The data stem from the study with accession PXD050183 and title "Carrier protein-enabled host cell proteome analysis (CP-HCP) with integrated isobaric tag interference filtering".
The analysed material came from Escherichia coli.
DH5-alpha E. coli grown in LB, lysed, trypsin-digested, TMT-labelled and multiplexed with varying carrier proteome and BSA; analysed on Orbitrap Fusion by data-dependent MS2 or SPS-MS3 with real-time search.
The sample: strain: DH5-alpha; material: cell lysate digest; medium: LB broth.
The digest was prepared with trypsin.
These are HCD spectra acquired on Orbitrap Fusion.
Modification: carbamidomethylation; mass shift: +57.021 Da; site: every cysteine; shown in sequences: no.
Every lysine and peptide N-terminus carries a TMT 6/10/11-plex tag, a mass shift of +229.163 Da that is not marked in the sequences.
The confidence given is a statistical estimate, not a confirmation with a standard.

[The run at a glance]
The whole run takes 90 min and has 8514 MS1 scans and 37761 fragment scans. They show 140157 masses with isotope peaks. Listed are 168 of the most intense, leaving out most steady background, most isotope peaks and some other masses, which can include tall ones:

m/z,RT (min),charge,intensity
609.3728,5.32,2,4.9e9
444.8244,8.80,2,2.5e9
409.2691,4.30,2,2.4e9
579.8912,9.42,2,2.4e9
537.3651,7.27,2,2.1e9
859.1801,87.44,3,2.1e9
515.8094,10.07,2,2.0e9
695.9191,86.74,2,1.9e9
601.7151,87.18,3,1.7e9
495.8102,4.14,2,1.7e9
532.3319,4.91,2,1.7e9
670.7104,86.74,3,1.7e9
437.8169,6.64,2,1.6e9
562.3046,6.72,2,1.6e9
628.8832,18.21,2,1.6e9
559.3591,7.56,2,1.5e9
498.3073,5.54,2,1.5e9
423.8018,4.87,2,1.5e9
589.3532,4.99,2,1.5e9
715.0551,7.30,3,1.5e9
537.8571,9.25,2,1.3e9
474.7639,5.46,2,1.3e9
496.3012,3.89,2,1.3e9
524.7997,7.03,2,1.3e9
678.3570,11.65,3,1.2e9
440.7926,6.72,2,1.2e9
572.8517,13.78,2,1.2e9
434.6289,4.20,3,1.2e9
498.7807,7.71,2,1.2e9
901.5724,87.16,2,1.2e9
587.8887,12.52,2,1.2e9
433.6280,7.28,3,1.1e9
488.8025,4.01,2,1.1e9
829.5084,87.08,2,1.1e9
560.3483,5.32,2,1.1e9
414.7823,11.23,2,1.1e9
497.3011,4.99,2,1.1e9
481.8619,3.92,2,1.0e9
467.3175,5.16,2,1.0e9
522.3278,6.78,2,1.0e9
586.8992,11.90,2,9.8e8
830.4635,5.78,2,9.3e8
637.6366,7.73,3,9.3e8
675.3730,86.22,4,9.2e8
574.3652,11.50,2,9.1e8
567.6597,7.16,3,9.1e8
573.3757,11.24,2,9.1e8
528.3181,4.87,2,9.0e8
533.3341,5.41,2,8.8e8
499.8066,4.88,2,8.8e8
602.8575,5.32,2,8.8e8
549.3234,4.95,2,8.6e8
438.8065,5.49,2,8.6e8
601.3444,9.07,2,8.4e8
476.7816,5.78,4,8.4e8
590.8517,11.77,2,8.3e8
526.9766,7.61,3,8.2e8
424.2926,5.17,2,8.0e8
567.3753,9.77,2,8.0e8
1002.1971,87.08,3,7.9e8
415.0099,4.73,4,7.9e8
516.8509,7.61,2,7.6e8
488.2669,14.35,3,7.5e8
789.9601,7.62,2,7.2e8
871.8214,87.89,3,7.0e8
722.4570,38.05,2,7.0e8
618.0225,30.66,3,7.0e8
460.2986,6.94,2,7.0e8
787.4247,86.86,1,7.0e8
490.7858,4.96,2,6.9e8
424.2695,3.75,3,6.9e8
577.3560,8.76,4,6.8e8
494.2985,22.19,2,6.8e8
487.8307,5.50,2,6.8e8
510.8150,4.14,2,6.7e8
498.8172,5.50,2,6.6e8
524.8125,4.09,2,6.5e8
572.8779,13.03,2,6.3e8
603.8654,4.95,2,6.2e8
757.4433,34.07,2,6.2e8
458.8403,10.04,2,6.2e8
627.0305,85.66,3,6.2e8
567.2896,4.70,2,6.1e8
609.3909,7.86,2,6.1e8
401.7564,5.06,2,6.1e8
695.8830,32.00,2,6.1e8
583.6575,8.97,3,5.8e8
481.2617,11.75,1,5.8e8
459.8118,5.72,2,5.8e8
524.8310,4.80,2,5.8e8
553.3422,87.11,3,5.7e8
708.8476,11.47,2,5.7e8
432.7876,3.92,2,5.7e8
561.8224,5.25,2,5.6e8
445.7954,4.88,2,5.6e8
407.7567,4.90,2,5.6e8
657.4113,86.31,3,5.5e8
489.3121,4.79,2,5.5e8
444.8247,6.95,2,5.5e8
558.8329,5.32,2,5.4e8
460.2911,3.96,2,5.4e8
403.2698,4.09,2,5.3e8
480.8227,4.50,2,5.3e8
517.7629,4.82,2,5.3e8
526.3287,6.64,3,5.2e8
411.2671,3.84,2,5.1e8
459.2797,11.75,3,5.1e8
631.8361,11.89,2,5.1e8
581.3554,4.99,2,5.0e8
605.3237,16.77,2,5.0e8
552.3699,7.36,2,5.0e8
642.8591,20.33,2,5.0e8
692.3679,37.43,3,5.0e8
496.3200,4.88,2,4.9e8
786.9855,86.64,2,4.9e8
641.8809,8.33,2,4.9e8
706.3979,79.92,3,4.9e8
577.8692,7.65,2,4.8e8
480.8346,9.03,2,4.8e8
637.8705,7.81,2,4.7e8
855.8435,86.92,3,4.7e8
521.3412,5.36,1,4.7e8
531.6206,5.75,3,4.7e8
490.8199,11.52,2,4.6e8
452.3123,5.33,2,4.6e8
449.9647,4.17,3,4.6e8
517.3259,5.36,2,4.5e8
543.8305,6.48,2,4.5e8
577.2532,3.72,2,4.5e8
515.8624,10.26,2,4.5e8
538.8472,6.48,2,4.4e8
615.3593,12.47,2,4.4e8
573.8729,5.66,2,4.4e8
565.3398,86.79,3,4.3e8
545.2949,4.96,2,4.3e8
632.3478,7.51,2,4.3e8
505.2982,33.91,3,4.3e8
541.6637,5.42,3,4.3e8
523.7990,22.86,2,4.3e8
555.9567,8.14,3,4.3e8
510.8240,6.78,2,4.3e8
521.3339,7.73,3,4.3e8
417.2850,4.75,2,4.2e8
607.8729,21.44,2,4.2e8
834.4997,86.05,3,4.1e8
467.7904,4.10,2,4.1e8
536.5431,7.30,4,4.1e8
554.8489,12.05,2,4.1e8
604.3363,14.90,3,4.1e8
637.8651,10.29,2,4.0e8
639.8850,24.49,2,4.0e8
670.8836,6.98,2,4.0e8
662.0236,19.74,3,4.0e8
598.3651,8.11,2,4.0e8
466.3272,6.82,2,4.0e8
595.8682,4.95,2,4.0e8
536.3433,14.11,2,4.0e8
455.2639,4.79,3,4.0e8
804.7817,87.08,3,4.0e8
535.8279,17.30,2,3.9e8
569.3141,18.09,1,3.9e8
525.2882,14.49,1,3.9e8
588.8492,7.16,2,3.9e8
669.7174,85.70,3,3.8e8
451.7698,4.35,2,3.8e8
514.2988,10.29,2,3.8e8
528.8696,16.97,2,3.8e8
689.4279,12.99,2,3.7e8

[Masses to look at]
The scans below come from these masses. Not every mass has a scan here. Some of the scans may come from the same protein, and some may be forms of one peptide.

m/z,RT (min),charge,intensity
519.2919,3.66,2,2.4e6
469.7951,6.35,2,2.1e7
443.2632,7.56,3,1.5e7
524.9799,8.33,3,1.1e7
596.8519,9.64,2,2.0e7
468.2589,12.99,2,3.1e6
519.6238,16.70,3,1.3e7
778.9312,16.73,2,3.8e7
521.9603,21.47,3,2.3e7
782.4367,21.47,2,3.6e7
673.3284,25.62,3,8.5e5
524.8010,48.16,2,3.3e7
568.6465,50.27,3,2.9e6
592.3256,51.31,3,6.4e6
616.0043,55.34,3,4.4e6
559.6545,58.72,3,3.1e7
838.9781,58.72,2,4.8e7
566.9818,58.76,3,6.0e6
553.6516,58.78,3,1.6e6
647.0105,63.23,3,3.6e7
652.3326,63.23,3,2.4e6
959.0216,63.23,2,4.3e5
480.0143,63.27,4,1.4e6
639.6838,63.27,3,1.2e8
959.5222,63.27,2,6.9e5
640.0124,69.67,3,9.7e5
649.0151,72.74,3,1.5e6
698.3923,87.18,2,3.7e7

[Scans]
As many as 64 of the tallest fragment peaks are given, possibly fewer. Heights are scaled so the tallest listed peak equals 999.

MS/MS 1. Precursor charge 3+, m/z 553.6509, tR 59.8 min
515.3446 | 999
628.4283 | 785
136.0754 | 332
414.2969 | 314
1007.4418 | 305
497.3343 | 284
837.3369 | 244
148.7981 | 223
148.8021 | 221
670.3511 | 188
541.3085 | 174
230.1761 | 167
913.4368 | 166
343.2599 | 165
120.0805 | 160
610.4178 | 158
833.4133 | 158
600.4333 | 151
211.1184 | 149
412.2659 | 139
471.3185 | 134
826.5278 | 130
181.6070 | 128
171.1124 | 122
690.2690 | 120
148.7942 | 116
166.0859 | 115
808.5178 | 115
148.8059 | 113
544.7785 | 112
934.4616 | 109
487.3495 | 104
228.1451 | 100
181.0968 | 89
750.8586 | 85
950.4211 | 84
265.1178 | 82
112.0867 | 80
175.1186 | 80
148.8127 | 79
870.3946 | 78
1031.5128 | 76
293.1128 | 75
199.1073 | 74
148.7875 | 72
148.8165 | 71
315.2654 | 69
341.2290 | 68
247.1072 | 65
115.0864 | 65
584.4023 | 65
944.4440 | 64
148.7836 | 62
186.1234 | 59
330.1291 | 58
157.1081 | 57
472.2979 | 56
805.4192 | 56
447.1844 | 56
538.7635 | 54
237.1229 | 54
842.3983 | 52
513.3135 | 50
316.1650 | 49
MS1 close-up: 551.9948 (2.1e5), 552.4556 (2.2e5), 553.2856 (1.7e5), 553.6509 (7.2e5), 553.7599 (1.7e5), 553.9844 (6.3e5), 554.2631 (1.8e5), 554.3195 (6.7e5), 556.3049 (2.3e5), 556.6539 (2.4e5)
Best match: unidentified

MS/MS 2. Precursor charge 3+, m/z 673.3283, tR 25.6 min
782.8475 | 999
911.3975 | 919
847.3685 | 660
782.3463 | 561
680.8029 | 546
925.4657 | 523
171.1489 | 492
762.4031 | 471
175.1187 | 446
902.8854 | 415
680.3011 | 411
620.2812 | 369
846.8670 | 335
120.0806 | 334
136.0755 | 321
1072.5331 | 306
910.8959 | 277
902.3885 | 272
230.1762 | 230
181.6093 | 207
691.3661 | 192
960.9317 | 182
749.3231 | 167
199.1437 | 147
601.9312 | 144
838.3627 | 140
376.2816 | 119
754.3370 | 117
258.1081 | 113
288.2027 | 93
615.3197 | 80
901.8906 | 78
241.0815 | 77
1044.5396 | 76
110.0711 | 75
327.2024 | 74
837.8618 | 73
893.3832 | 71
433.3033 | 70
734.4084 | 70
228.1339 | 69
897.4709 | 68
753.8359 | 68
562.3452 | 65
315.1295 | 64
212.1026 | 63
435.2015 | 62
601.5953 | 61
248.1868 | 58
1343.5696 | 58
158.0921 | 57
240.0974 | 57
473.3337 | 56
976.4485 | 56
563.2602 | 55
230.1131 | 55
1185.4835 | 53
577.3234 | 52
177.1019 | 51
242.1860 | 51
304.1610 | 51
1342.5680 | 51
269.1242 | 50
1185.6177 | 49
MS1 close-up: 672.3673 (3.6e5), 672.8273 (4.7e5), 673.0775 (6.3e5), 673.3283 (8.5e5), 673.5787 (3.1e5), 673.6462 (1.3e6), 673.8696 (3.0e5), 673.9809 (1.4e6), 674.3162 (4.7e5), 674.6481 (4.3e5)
Best match: not identified

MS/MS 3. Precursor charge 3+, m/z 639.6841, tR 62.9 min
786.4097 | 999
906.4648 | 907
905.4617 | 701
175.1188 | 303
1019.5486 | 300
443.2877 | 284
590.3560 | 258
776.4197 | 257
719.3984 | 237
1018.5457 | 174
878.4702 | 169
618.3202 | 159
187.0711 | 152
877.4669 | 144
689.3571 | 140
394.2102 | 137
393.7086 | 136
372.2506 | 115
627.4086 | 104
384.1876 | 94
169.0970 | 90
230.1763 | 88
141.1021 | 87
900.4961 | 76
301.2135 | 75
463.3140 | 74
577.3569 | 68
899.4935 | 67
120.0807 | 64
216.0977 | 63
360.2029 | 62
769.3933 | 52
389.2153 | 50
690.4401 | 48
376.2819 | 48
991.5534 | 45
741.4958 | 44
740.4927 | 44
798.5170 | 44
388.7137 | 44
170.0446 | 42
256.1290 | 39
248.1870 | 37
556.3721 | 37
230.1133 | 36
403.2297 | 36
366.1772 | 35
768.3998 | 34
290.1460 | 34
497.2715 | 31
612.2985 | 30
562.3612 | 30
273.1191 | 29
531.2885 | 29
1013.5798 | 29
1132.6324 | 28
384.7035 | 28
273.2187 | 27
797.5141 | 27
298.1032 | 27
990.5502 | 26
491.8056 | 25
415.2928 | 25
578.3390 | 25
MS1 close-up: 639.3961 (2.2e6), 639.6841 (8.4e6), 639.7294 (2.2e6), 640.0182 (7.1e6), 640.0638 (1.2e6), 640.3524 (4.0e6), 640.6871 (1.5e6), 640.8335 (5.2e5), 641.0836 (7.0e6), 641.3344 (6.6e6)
Best match: AAAFEGELIPASQIDR (99%)
Protein: Large ribosomal subunit protein uL10 (rplJ, P0A7J5)
Fragment matches: 120.08 = imm. F; 141.10 = int. PA-CO; 169.10 = int. PA; 175.12 = y1; 187.07 = int. EG; 216.10 = int. SQ; 256.13 = int. PAS; 273.12 = y2-NH3; 290.15 = y2; 384.19 = int. PASQ; 384.70 = y7-H2O^2; 393.71 = y7^2; 394.21 = y7^2 iso1; 403.23 = y3; 497.27 = int. PASQI; 531.29 = y4; 590.36 = b4; 612.30 = int. PASQID; 618.32 = y5; 689.36 = y6; 719.40 = b5; 768.40 = y7-H2O; 776.42 = b6; 786.41 = y7; 877.47 = a7; 899.49 = y8; 900.50 = y8 iso1; 905.46 = b7; 990.55 = a8; 1018.55 = b8

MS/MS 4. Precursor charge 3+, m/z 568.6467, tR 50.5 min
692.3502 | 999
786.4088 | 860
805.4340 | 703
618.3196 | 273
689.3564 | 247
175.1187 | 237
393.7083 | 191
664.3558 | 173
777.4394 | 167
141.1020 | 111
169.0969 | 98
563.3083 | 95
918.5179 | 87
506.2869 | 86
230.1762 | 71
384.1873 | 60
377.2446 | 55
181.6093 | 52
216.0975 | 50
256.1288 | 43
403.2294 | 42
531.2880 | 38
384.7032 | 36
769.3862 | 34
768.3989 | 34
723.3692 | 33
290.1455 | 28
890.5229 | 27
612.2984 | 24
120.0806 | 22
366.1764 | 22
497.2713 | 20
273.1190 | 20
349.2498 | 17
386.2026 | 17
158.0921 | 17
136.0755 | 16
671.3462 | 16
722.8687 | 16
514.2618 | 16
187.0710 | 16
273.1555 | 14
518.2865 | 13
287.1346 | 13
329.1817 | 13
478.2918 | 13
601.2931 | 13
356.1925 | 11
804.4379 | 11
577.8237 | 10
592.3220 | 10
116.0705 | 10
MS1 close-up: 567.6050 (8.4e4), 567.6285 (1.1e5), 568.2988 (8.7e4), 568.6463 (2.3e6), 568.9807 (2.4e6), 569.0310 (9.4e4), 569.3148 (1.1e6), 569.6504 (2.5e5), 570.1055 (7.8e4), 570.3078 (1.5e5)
Against scan 3, this peptide measures about 213.11 Da lighter. The peaks in common include scan 3's y1, y2, y3, y4, y5, y6, y7 and y7^2. Moved by the same mass: scan 3's b7 to 692.35 (b4 here), b8 to 805.43 (b5 here).
Best match: FEGELIPASQIDR (99%)
Protein: Large ribosomal subunit protein uL10 (rplJ, P0A7J5)
Fragment matches: 120.08 = imm. F; 141.10 = int. PA-CO; 158.09 = y1-NH3; 169.10 = int. PA; 175.12 = y1; 187.07 = int. EG; 216.10 = int. SQ; 256.13 = int. PAS; 273.12 = y2-NH3; 287.13 = int. ASQ; 290.15 = y2; 329.18 = int. SQI; 384.19 = int. PASQ; 384.70 = y7-H2O^2; 386.20 = y3-NH3; 393.71 = y7^2; 403.23 = y3; 497.27 = int. PASQI; 514.26 = y4-NH3; 531.29 = y4; 601.29 = y5-NH3; 612.30 = int. PASQID; 618.32 = y5; 671.35 = y6-H2O; 689.36 = y6; 692.35 = b4; 768.40 = y7-H2O; 769.39 = y7-NH3; 786.41 = y7; 805.43 = b5; 890.52 = a6; 918.52 = b6

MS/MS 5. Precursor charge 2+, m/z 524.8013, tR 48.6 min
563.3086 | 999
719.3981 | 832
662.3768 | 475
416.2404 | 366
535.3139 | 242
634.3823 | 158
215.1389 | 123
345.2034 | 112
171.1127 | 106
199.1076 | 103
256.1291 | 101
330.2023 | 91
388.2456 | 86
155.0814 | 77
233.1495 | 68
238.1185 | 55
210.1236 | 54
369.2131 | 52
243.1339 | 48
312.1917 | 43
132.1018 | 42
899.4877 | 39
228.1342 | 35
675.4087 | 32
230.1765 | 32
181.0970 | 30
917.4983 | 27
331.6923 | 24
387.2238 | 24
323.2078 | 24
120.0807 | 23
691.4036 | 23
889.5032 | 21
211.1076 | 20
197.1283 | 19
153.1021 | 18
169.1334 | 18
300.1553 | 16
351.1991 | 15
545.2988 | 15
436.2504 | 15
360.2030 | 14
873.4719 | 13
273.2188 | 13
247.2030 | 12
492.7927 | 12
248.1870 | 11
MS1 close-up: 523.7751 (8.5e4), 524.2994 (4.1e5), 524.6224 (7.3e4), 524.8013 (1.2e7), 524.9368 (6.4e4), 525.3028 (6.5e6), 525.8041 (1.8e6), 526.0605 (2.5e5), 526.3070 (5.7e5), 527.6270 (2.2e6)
Best match: DAFVGPTL (99%)
Protein: Large ribosomal subunit protein uL10 (rplJ, P0A7J5)
Fragment matches: 120.08 = imm. F; 132.10 = y1; 155.08 = int. GP; 171.11 = int. PT-CO; 181.10 = int. PT-H2O; 199.11 = int. PT; 215.14 = y2-H2O; 233.15 = y2; 238.12 = int. GPT-H2O; 256.13 = int. GPT; 312.19 = y3-H2O; 330.20 = y3; 345.20 = b1; 369.21 = y4-H2O; 387.22 = y4; 388.25 = a2; 416.24 = b2; 535.31 = a3; 545.30 = b3-H2O; 563.31 = b3; 634.38 = a4; 662.38 = b4; 691.40 = a5; 719.40 = b5; 889.50 = a7; 899.49 = b7-H2O; 917.50 = b7

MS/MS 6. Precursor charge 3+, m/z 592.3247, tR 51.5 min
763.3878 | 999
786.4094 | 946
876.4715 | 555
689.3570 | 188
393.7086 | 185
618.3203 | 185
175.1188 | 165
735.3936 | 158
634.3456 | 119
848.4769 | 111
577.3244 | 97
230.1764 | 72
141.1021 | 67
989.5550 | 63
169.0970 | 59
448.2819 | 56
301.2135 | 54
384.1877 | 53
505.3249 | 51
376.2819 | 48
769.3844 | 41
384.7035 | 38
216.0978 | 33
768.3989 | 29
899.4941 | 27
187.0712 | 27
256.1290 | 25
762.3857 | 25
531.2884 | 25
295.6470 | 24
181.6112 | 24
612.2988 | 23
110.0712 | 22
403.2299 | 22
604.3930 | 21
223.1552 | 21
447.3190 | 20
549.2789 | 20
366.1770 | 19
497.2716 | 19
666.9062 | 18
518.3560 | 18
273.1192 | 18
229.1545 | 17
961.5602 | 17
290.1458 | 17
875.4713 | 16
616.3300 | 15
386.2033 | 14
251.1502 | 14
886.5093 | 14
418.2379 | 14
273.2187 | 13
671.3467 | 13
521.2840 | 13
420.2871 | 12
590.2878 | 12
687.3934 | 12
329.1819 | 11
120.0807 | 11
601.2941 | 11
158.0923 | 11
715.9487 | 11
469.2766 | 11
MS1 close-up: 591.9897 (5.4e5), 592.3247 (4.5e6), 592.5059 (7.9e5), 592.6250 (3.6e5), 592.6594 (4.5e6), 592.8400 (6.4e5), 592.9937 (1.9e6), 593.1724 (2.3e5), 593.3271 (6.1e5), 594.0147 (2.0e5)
Against scan 4, this peptide measures about 71.03 Da heavier. The peaks in common include scan 4's y1, y2, y3, y4, y5, y6, y7 and y7^2. Shifted by that mass: that scan's b4 to 763.39 (b5 here), b5 to 876.47 (b6 here), b6 to 989.56 (b7 here).
Best match: AFEGELIPASQIDR (99%)
Protein: Large ribosomal subunit protein uL10 (rplJ, P0A7J5)
Fragment matches: 120.08 = imm. F; 141.10 = int. PA-CO; 158.09 = y1-NH3; 169.10 = int. PA; 175.12 = y1; 187.07 = int. EG; 216.10 = int. SQ; 256.13 = int. PAS; 273.12 = y2-NH3; 290.15 = y2; 329.18 = int. SQI; 384.19 = int. PASQ; 384.70 = y7-H2O^2; 386.20 = y3-NH3; 393.71 = y7^2; 403.23 = y3; 497.27 = int. PASQI; 531.29 = y4; 601.29 = y5-NH3; 612.30 = int. PASQID; 616.33 = b4-H2O; 618.32 = y5; 634.35 = b4; 671.35 = y6-H2O; 689.36 = y6; 763.39 = b5; 768.40 = y7-H2O; 769.38 = y7-NH3; 786.41 = y7; 848.48 = a6; 876.47 = b6; 899.49 = y8; 961.56 = a7; 989.56 = b7

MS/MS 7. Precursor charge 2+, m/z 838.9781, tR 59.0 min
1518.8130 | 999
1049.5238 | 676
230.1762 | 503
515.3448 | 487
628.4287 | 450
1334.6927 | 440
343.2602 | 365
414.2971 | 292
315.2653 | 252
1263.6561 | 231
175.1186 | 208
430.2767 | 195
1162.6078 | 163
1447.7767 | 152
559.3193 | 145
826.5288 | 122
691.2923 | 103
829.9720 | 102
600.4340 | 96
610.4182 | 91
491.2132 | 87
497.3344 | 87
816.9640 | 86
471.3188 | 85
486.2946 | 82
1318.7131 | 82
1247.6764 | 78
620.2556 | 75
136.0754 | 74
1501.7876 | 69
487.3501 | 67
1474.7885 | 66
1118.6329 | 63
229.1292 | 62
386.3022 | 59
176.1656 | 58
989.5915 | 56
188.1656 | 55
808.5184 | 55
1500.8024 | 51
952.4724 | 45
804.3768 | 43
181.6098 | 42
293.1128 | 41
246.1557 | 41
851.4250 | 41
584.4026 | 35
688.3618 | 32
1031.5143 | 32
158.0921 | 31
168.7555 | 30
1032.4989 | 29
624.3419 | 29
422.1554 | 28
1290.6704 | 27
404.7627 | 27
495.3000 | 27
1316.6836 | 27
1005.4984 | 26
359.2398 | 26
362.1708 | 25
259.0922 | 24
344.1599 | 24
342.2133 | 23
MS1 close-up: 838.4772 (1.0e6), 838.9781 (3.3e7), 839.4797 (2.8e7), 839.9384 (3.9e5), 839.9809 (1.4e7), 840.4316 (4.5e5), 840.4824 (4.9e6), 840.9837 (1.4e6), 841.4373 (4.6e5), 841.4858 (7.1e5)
Best match: LATLPTYEEAIAR (99%)
Protein: Large ribosomal subunit protein uL10 (rplJ, P0A7J5)
Fragment matches: 136.08 = imm. Y; 158.09 = y1-NH3; 175.12 = y1; 229.13 = y2-NH3; 246.16 = y2; 259.09 = int. EE; 293.11 = int. YE; 342.21 = y3-NH3; 344.16 = int. PTY-H2O; 359.24 = y3; 362.17 = int. PTY; 422.16 = int. YEE; 430.28 = y4; 491.21 = int. PTYE; 559.32 = y5; 610.42 = b4-H2O; 620.26 = int. PTYEE; 628.43 = b4; 688.36 = y6; 691.29 = int. PTYEEA; 808.52 = b6-H2O; 826.53 = b6; 829.97 = prec-H2O^2; 851.43 = y7; 952.47 = y8; 989.59 = b7; 1031.51 = y9-H2O; 1032.50 = y9-NH3; 1049.52 = y9; 1118.63 = b8; 1162.61 = y10; 1247.68 = b9; 1263.66 = y11; 1316.68 = y12-H2O; 1318.71 = b10; 1334.69 = y12

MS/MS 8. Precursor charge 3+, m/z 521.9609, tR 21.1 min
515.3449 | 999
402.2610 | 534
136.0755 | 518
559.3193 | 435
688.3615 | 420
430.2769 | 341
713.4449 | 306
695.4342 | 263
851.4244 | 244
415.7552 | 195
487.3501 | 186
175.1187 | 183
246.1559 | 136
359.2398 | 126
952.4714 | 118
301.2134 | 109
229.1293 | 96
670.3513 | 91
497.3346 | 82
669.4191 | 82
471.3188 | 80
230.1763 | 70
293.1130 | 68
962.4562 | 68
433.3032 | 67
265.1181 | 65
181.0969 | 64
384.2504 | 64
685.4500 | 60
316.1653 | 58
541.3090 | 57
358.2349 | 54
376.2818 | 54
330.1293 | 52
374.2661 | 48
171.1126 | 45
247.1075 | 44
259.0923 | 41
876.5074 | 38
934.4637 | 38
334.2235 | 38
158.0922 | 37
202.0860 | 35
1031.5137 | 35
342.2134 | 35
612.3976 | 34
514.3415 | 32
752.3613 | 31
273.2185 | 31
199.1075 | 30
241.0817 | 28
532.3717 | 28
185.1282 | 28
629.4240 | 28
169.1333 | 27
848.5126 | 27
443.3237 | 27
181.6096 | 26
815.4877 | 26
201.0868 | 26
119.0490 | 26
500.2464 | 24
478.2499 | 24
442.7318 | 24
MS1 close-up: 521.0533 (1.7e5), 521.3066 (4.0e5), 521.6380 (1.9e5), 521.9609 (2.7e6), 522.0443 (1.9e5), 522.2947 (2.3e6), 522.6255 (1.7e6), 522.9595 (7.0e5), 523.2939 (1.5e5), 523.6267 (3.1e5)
Compared with scan 7, the neutral mass is about 113.08 Da lighter. Shared peaks include scan 7's y1, y2, y3, y4, y5, y6, y7 and y8. Shifted by that mass: scan 7's b6 to 713.44 (b5 here), b7 to 876.51 (b6 here).
Best match: ATLPTYEEAIAR (99%)
Protein: Large ribosomal subunit protein uL10 (rplJ, P0A7J5)
Fragment matches: 136.08 = imm. Y; 158.09 = y1-NH3; 171.11 = int. PT-CO; 175.12 = y1; 181.10 = int. PT-H2O; 185.13 = int. AI; 199.11 = int. PT; 201.09 = int. EA; 229.13 = y2-NH3; 241.08 = int. EE-H2O; 246.16 = y2; 247.11 = int. TY-H2O; 259.09 = int. EE; 265.12 = int. TY; 293.11 = int. YE; 330.13 = int. EEA; 342.21 = y3-NH3; 359.24 = y3; 430.28 = y4; 541.31 = y5-H2O; 559.32 = y5; 612.40 = b4; 670.35 = y6-H2O; 688.36 = y6; 695.43 = b5-H2O; 713.44 = b5; 848.51 = a6; 851.42 = y7; 876.51 = b6; 934.46 = y8-H2O; 952.47 = y8; 1031.51 = y9-H2O

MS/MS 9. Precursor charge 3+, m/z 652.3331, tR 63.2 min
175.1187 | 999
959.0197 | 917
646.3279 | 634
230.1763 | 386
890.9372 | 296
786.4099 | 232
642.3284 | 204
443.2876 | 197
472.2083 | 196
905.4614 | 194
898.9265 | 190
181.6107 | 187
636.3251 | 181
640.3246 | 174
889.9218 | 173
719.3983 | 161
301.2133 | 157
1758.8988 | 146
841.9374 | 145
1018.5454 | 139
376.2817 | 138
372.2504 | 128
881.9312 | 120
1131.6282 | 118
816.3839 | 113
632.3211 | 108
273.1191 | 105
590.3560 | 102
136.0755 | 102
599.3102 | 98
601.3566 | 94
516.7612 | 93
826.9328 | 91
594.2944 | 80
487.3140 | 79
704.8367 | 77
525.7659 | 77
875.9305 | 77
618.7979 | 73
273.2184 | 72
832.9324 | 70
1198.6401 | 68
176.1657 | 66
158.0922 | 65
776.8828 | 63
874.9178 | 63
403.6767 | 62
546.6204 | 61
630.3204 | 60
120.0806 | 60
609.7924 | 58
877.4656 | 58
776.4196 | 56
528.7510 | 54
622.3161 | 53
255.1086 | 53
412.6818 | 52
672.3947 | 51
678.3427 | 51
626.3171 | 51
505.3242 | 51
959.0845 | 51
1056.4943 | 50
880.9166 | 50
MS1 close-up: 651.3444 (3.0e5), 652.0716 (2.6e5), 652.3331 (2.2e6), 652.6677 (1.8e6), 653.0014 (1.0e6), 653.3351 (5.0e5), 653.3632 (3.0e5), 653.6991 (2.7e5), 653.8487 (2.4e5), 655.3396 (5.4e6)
Best match: unidentified

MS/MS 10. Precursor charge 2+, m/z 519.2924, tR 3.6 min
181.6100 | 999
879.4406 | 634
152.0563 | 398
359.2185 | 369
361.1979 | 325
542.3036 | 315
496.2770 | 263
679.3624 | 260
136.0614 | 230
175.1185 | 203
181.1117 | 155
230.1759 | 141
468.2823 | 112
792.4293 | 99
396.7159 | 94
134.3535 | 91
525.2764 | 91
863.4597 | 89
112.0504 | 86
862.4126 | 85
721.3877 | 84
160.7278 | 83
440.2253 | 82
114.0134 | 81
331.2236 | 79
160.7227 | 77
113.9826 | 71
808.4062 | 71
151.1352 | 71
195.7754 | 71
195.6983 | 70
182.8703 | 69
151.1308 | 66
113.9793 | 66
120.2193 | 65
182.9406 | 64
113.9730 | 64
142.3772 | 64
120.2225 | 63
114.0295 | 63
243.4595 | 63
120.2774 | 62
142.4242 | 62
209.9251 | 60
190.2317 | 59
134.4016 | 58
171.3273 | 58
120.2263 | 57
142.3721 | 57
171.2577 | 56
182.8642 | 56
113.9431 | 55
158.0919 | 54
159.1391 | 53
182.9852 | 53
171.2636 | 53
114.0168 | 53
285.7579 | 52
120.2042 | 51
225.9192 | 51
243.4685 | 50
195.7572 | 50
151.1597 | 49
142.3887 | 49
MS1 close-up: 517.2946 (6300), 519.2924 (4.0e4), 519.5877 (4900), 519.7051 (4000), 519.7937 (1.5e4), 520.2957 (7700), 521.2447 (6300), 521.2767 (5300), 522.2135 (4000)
Best match: EHPGAAAR (95%)
Protein: Large ribosomal subunit protein uL10 (rplJ, P0A7J5)
Fragment matches: 158.09 = y1-NH3; 175.12 = y1; 331.22 = a1; 359.22 = b1; 361.20 = b5^2; 396.72 = b6^2; 468.28 = a2; 496.28 = b2; 525.28 = y6-NH3; 542.30 = y6; 679.36 = y7; 721.39 = b5; 792.43 = b6; 863.46 = b7

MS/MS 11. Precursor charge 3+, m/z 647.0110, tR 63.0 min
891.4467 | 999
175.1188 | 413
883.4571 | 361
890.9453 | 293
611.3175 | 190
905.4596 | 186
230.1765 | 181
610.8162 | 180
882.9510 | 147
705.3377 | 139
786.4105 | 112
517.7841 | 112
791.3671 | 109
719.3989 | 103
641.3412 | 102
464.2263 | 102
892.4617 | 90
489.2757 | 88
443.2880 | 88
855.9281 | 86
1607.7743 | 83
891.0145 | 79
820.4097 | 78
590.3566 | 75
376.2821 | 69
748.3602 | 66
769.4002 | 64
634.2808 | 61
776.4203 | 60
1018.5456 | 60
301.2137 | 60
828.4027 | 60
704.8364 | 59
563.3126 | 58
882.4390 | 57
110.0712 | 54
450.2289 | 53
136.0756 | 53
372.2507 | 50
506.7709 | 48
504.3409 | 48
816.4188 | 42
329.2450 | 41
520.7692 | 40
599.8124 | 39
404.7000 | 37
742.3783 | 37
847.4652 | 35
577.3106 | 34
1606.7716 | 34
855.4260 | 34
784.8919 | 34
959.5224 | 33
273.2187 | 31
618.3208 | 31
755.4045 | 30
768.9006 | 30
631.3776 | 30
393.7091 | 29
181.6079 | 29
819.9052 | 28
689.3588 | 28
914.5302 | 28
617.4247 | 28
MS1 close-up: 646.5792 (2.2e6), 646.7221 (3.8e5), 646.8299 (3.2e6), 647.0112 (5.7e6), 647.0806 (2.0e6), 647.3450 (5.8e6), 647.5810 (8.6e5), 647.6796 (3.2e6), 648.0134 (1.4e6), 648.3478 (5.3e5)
Best match: unknown

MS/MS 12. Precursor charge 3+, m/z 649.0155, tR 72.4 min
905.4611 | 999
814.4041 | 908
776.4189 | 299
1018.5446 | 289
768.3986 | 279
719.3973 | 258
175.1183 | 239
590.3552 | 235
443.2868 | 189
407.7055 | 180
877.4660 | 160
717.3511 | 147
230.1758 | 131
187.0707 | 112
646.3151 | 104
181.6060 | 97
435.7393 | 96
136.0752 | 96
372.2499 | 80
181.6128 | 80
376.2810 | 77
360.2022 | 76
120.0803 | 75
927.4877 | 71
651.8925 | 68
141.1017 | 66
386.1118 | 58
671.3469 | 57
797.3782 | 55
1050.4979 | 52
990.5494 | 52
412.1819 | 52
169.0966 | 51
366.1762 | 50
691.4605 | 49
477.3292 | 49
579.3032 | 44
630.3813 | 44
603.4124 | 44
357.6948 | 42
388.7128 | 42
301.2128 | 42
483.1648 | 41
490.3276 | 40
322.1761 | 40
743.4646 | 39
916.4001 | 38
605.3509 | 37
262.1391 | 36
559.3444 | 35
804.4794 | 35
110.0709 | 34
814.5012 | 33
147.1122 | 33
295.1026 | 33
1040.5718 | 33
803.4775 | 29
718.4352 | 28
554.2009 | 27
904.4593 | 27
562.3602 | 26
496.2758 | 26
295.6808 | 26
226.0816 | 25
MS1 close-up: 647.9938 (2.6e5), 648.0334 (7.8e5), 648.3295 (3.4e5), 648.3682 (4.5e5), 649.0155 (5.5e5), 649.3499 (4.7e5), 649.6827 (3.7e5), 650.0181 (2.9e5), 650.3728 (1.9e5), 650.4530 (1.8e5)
Against scan 3, the neutral mass is about 27.99 Da heavier. Recurring here: that scan's b4, b5, b6, b7, b8 and y1. Shifted by that mass, divided by the ion's charge: that scan's y5 to 646.32, y6 to 717.35, y7 to 814.40, y7^2 to 407.71, y8 to 927.49.
Best match: AAAFEGELIPAS[Formyl]QIDR (85%)
Protein: Large ribosomal subunit protein uL10 (rplJ, P0A7J5)
Fragment matches: 120.08 = imm. F; 141.10 = int. PA-CO; 169.10 = int. PA; 175.12 = y1; 187.07 = int. EG; 301.21 = b1; 372.25 = b2; 407.71 = y7^2; 412.18 = int. PAS[Formyl]Q; 443.29 = b3; 562.36 = a4; 590.36 = b4; 646.32 = y5; 717.35 = y6; 719.40 = b5; 776.42 = b6; 797.38 = y7-NH3; 814.40 = y7; 877.47 = a7; 905.46 = b7; 927.49 = y8; 990.55 = a8; 1018.54 = b8; 1040.57 = y9

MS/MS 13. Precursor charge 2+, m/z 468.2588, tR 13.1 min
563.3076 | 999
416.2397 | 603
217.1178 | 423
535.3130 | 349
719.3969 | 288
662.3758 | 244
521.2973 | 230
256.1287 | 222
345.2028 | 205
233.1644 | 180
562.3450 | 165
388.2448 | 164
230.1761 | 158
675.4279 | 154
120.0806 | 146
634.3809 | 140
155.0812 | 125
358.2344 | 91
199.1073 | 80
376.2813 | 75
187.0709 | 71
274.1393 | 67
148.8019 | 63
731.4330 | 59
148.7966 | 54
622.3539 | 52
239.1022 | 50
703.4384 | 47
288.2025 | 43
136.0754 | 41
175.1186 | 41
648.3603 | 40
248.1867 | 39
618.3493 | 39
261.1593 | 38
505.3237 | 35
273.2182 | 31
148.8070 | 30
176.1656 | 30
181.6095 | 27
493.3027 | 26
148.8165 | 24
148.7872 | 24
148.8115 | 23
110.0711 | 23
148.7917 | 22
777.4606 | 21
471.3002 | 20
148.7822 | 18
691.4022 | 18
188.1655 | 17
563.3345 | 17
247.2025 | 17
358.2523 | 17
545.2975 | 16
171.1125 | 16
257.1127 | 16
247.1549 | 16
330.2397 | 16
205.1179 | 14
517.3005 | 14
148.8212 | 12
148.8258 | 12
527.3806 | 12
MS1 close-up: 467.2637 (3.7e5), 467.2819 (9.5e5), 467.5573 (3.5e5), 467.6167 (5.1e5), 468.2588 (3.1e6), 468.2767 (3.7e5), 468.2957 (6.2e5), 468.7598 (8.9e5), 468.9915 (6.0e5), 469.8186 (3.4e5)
Compared with scan 5, the neutral mass is about 113.08 Da lighter. Recurring here: scan 5's b1, b2, b3, b4 and b5. Moved by the same mass: that scan's y3 to 217.12 (y2 here), y4 to 274.14 (y3 here).
Best match: DAFVGPT (85%)
Protein: Large ribosomal subunit protein uL10 (rplJ, P0A7J5)
Fragment matches: 120.08 = imm. F; 155.08 = int. GP; 199.11 = y2-H2O; 217.12 = y2; 256.13 = y3-H2O; 274.14 = y3; 345.20 = b1; 388.24 = a2; 416.24 = b2; 535.31 = a3; 545.30 = b3-H2O; 563.31 = b3; 634.38 = a4; 662.38 = b4; 691.40 = a5; 719.40 = b5

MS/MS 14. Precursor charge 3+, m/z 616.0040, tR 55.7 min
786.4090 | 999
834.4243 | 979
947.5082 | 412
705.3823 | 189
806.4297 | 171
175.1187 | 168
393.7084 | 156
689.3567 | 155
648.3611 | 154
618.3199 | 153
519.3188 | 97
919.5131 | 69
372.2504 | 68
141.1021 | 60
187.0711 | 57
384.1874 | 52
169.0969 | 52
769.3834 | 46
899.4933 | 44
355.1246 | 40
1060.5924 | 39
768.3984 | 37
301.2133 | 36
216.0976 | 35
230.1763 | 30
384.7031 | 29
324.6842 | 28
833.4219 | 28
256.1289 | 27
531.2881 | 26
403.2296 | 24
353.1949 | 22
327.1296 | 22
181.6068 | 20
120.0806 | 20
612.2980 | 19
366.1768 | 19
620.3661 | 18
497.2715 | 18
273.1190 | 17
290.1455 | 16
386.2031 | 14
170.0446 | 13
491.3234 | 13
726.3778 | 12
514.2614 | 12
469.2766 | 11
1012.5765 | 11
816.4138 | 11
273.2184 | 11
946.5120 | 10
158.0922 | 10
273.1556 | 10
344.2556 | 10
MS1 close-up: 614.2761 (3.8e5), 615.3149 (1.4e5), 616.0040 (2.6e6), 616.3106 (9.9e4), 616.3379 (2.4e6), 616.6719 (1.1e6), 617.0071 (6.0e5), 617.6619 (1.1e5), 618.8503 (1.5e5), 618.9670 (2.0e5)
Compared with scan 6, this peptide measures about 71.04 Da heavier. The peaks in common include that scan's y2, y3, y4, y5, y6, y7, y7^2 and y8. Moved by the same mass: scan 6's b4 to 705.38 (b5 here), b5 to 834.42 (b6 here), b6 to 947.51 (b7 here), b7 to 1060.59 (b8 here).
Best match: AAFEGELIPASQIDR (99%)
Protein: Large ribosomal subunit protein uL10 (rplJ, P0A7J5)
Fragment matches: 120.08 = imm. F; 141.10 = int. PA-CO; 158.09 = y1-NH3; 169.10 = int. PA; 175.12 = y1; 187.07 = int. EG; 216.10 = int. SQ; 256.13 = int. PAS; 273.12 = y2-NH3; 290.15 = y2; 384.19 = int. PASQ; 384.70 = y7-H2O^2; 386.20 = y3-NH3; 393.71 = y7^2; 403.23 = y3; 497.27 = int. PASQI; 514.26 = y4-NH3; 531.29 = y4; 612.30 = int. PASQID; 618.32 = y5; 648.36 = b4; 689.36 = y6; 705.38 = b5; 768.40 = y7-H2O; 769.38 = y7-NH3; 786.41 = y7; 806.43 = a6; 816.41 = b6-H2O; 834.42 = b6; 899.49 = y8; 919.51 = a7; 947.51 = b7; 1012.58 = y9; 1060.59 = b8

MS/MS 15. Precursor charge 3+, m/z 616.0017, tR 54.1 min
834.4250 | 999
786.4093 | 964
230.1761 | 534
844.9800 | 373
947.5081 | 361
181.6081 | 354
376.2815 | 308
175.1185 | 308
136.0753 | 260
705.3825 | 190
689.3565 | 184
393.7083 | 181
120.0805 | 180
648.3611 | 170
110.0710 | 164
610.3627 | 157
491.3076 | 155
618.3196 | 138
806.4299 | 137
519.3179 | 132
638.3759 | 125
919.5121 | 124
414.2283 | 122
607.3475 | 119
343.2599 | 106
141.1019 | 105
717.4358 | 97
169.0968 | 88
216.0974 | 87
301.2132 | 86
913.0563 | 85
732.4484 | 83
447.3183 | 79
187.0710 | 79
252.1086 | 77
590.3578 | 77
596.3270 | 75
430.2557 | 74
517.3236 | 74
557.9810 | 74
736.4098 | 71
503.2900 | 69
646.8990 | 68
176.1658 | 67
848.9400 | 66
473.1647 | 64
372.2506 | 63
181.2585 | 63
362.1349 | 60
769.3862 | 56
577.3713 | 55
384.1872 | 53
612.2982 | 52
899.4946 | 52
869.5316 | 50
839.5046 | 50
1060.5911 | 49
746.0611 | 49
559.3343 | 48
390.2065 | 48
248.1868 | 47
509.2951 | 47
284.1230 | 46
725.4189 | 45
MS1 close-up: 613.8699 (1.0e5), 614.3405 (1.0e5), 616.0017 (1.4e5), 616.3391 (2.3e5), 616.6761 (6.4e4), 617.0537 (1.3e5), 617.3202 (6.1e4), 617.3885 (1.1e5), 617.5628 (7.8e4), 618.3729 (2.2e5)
Same precursor as scan 14, but 2 min earlier. Shared peaks include that scan's b7, b8, y1, y5, y6, y7, y7^2 and y8.
Best match: AAFEGELIPASQIDR (99%)
Protein: Large ribosomal subunit protein uL10 (rplJ, P0A7J5)
Fragment matches: 120.08 = imm. F; 141.10 = int. PA-CO; 169.10 = int. PA; 175.12 = y1; 187.07 = int. EG; 216.10 = int. SQ; 301.21 = b1; 372.25 = b2; 384.19 = int. PASQ; 393.71 = y7^2; 519.32 = b3; 612.30 = int. PASQID; 618.32 = y5; 648.36 = b4; 689.36 = y6; 705.38 = b5; 769.39 = y7-NH3; 786.41 = y7; 806.43 = a6; 834.43 = b6; 899.49 = y8; 919.51 = a7; 947.51 = b7; 1060.59 = b8

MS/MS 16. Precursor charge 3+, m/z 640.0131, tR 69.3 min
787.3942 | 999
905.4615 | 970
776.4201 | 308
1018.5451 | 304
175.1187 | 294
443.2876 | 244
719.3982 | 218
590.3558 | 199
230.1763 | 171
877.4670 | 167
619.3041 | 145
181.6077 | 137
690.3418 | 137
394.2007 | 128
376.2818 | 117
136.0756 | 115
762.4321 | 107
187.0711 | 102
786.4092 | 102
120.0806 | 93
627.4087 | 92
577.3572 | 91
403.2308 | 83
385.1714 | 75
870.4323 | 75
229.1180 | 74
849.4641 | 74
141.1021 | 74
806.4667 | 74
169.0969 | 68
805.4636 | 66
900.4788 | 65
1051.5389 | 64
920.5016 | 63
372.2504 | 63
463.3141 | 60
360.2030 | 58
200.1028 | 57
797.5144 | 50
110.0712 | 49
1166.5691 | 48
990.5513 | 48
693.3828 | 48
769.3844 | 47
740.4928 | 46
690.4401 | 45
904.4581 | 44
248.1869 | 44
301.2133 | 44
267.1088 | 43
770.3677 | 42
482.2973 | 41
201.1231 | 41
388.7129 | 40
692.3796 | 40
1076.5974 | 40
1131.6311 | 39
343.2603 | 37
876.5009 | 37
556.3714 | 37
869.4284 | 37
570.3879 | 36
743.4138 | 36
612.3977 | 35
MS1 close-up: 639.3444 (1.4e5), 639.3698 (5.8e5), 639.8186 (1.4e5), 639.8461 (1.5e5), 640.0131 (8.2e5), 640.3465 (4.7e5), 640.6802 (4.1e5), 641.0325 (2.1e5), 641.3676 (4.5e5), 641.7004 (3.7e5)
Against scan 3, the neutral mass is about 0.99 Da heavier. Shared peaks include that scan's b4, b5, b6, b7, b8, y1 and y3. Shifted by that mass, divided by the ion's charge: that scan's y5 to 619.30, y6 to 690.34, y7 to 787.39, y7^2 to 394.20, y8 to 900.48.
Best match: AAAFEGELIPASQ[Deamidated]IDR (98%)
Protein: Large ribosomal subunit protein uL10 (rplJ, P0A7J5)
Fragment matches: 120.08 = imm. F; 141.10 = int. PA-CO; 169.10 = int. PA; 175.12 = y1; 187.07 = int. EG; 201.12 = int. ID-CO; 229.12 = int. ID; 301.21 = b1; 372.25 = b2; 385.17 = int. PASQ[Deamidated]; 394.20 = y7^2; 403.23 = y3; 443.29 = b3; 590.36 = b4; 619.30 = y5; 690.34 = y6; 719.40 = b5; 769.38 = y7-H2O; 770.37 = y7-NH3; 776.42 = b6; 787.39 = y7; 877.47 = a7; 900.48 = y8; 905.46 = b7; 990.55 = a8; 1018.55 = b8; 1131.63 = b9

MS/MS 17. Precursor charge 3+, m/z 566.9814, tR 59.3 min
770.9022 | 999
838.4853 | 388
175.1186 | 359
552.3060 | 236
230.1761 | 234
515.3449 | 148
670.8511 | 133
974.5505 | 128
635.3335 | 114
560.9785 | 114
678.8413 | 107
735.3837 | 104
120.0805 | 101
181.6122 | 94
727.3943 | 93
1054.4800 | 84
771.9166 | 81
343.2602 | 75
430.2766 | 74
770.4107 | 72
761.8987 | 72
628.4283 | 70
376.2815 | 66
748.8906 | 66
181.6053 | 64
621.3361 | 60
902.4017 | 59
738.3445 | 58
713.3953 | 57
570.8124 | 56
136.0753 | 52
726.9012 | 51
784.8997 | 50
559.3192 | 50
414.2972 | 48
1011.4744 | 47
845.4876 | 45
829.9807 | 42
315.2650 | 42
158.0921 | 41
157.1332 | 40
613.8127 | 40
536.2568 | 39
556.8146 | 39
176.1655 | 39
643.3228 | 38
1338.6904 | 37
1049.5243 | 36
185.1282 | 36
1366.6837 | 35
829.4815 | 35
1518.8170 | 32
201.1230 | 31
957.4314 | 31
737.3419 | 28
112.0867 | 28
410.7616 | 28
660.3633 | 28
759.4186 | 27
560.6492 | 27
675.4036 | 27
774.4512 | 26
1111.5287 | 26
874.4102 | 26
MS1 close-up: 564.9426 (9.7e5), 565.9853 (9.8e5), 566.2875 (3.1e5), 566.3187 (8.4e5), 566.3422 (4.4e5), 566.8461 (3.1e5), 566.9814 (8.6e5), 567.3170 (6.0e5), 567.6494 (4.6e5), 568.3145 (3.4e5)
Compared with scan 7, the neutral mass is about 21.98 Da heavier. The peaks in common include that scan's b4, y1, y4 and y5.
Best match: LATLPTYEEAIAR, carrying a sodium ion in place of a proton (+21.982 Da) at an undetermined site (90%)
Protein: Large ribosomal subunit protein uL10 (rplJ, P0A7J5)
Fragment matches: 112.09 = imm. R-NH3; 136.08 = imm. Y; 158.09 = y1-NH3; 175.12 = y1; 430.28 = y4; 536.26 = y9^2; 559.32 = y5; 560.98 = prec-H2O^3; 628.43 = b4; 643.32 = y11^2; 678.84 = y12^2; 957.43 = y8-NH3; 1054.48 = y9-NH3

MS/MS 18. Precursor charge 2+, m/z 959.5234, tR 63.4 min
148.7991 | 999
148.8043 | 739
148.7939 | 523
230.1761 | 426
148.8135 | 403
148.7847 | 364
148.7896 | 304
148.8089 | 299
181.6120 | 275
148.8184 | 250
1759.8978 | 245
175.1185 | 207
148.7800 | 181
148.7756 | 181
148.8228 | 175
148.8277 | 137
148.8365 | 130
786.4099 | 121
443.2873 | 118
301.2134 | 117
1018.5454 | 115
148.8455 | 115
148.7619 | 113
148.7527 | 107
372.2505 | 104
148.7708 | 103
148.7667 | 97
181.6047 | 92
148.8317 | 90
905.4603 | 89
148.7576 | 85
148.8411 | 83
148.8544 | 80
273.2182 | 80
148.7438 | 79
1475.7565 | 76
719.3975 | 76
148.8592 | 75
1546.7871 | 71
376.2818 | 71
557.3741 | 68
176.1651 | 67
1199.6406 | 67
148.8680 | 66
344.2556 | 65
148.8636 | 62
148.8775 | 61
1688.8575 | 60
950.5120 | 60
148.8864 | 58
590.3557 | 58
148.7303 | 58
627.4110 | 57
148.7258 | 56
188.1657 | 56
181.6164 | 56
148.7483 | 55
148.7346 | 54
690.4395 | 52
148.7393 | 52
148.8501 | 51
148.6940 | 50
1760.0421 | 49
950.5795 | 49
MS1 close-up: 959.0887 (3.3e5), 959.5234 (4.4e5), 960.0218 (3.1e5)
Best match: AAAFEGELIPASQIDR picked at isotope +1 (75%) or AAAFEGELIPASQ[Deamidated]IDR (10%)
The 1 Da shift has two readings: isotope or deamidation.
Protein: Large ribosomal subunit protein uL10 (rplJ, P0A7J5)
Fragment matches for the first candidate: 175.12 = y1; 273.22 = a1; 301.21 = b1; 344.26 = a2; 372.25 = b2; 443.29 = b3; 590.36 = b4; 719.40 = b5; 786.41 = y7; 905.46 = b7; 950.51 = prec-NH3^2; 1018.55 = b8

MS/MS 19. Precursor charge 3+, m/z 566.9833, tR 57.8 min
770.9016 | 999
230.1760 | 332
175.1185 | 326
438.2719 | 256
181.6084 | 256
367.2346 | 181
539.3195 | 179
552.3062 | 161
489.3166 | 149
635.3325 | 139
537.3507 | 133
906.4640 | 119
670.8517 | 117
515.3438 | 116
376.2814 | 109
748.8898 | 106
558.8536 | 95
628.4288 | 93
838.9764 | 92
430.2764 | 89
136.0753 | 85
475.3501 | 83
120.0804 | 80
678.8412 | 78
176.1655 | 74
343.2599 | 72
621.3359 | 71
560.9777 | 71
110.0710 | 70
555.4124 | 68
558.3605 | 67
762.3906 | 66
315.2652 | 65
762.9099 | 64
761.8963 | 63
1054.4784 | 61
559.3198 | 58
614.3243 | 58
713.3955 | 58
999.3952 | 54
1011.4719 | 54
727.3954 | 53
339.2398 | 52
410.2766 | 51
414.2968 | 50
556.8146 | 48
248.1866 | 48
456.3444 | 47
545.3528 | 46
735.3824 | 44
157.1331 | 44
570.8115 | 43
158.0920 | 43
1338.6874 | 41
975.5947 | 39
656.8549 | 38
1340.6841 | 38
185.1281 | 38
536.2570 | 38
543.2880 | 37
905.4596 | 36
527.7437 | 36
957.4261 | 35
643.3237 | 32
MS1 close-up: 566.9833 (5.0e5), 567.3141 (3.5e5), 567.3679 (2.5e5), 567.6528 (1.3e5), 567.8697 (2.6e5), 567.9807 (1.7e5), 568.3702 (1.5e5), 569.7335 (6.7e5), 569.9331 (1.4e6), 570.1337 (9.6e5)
The same precursor as scan 17, but 2 min earlier. Shared peaks include that scan's b4, y1, y4, y5, y9^2, y11^2 and y12^2.
Best match: LATLPTYEEAIAR and a sodium ion in place of a proton (+21.982 Da), position not fixed by the fragments (90%)
Protein: Large ribosomal subunit protein uL10 (rplJ, P0A7J5)
Fragment matches: 136.08 = imm. Y; 158.09 = y1-NH3; 175.12 = y1; 315.27 = a1; 343.26 = b1; 414.30 = b2; 430.28 = y4; 515.34 = b3; 527.74 = y9-NH3^2; 536.26 = y9^2; 559.32 = y5; 560.98 = prec-H2O^3; 628.43 = b4; 643.32 = y11^2; 678.84 = y12^2; 957.43 = y8-NH3; 1054.48 = y9-NH3; 1338.69 = y12-H2O; 1340.68 = b10

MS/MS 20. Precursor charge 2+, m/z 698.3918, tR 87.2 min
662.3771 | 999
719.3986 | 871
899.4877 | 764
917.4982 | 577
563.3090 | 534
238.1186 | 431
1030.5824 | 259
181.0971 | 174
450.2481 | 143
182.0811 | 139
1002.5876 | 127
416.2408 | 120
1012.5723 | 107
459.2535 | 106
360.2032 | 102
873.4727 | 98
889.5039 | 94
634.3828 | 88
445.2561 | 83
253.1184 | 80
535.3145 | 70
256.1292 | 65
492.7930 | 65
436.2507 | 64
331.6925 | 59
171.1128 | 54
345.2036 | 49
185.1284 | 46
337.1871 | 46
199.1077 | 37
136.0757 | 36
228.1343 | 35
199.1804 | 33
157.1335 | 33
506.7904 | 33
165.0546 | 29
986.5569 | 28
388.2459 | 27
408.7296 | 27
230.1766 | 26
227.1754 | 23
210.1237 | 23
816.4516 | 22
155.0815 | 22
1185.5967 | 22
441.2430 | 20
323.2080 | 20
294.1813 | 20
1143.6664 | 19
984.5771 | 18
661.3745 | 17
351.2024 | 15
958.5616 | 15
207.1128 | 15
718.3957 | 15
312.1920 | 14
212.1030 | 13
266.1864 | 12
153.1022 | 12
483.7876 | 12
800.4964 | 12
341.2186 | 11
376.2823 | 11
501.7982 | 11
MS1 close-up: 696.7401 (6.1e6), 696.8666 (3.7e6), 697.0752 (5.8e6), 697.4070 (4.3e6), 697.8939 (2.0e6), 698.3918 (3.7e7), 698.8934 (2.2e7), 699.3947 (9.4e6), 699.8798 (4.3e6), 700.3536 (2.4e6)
Against scan 5, the neutral mass is about 347.18 Da heavier. Shared peaks include scan 5's b1, b2, b3, b4, b5 and b7.
Best match: DAFVGPTLIAY (99%)
Protein: Large ribosomal subunit protein uL10 (rplJ, P0A7J5)
Fragment matches: 136.08 = imm. Y; 155.08 = int. GP; 157.13 = int. IA-CO; 171.11 = int. PT-CO; 181.10 = int. PT-H2O; 182.08 = y1; 185.13 = int. IA; 199.11 = int. PT; 199.18 = int. LI-CO; 227.18 = int. LI; 238.12 = int. GPT-H2O; 253.12 = y2; 256.13 = int. GPT; 294.18 = int. PTL-H2O; 312.19 = int. PTL; 345.20 = b1; 388.25 = a2; 416.24 = b2; 535.31 = a3; 563.31 = b3; 634.38 = a4; 662.38 = b4; 719.40 = b5; 816.45 = b6; 889.50 = a7; 899.49 = b7-H2O; 917.50 = b7; 1002.59 = a8; 1012.57 = b8-H2O; 1030.58 = b8; 1143.67 = b9

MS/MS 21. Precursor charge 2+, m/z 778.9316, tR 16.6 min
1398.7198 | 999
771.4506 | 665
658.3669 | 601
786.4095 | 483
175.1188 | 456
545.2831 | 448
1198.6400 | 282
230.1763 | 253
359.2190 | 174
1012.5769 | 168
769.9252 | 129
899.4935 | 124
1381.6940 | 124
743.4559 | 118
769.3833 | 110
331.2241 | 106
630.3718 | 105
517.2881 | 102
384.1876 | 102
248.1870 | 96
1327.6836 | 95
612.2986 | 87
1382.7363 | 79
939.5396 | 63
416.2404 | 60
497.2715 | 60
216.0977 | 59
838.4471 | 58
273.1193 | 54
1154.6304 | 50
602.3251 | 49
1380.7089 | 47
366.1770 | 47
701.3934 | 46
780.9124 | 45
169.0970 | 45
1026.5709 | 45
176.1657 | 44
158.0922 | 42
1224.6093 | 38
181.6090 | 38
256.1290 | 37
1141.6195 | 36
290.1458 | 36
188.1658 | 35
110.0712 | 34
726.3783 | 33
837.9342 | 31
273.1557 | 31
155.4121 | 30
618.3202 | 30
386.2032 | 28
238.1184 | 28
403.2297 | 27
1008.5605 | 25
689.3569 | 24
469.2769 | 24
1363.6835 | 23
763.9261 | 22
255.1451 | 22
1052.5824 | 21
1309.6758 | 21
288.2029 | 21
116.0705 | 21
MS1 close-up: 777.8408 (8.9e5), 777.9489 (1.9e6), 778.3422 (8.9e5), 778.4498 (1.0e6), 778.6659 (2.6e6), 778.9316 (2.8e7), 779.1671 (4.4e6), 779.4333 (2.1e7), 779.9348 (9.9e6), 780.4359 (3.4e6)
Compared with scan 4, the neutral mass is about 147.07 Da lighter. Shared peaks include scan 4's y1, y2, y3, y5, y6 and y7. Moved by the same mass: scan 4's b5 to 658.37 (b4 here), b6 to 771.45 (b5 here).
Best match: EGELIPASQIDR (99%)
Protein: Large ribosomal subunit protein uL10 (rplJ, P0A7J5)
Fragment matches: 158.09 = y1-NH3; 169.10 = int. PA; 175.12 = y1; 216.10 = int. SQ; 238.12 = int. PAS-H2O; 256.13 = int. PAS; 273.12 = y2-NH3; 290.15 = y2; 384.19 = int. PASQ; 386.20 = y3-NH3; 403.23 = y3; 497.27 = int. PASQI; 612.30 = int. PASQID; 618.32 = y5; 658.37 = b4; 689.36 = y6; 769.38 = y7-NH3; 769.93 = prec-H2O^2; 771.45 = b5; 786.41 = y7; 899.49 = y8; 939.54 = b7; 1008.56 = b8-H2O; 1012.58 = y9; 1026.57 = b8; 1141.62 = y10; 1154.63 = b9; 1198.64 = y11; 1382.74 = b11

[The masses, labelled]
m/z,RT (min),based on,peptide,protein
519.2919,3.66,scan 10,EHPGAAAR,rplJ
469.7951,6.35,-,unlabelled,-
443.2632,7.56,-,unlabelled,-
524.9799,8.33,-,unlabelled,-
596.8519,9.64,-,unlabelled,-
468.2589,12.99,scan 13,DAFVGPT,rplJ
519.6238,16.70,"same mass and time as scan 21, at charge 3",EGELIPASQIDR,rplJ
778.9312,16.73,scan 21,EGELIPASQIDR,rplJ
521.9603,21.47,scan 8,ATLPTYEEAIAR,rplJ
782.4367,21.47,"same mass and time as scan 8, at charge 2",ATLPTYEEAIAR,rplJ
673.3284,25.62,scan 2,unlabelled,-
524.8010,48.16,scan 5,DAFVGPTL,rplJ
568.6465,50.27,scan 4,FEGELIPASQIDR,rplJ
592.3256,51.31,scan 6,AFEGELIPASQIDR,rplJ
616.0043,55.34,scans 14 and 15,AAFEGELIPASQIDR,rplJ
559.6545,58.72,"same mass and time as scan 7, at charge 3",LATLPTYEEAIAR,rplJ
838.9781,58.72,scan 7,LATLPTYEEAIAR,rplJ
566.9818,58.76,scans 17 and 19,LATLPTYEEAIAR with a sodium ion in place of a proton (+21.982 Da); the site is not settled,rplJ
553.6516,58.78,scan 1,unlabelled,-
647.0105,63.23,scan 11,unlabelled,-
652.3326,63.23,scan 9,unlabelled,-
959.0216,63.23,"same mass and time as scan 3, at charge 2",AAAFEGELIPASQIDR,rplJ
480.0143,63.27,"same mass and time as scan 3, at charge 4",AAAFEGELIPASQIDR,rplJ
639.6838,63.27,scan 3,AAAFEGELIPASQIDR,rplJ
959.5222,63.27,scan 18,AAAFEGELIPASQIDR picked at isotope +1 (uncertain),rplJ
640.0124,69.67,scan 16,AAAFEGELIPASQ[Deamidated]IDR,rplJ
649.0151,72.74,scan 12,AAAFEGELIPAS[Formyl]QIDR,rplJ
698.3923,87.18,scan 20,DAFVGPTLIAY,rplJ

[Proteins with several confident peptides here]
- Scans 3, 4, 5, 6, 7, 8, 10, 12, 13, 14, 15, 16, 17, 18, 19, 20 and 21: 11 peptides of Large ribosomal subunit protein uL10 (rplJ, P0A7J5). These scans cover residues 74-84, 87-94 and 110-138 of its 165 residues.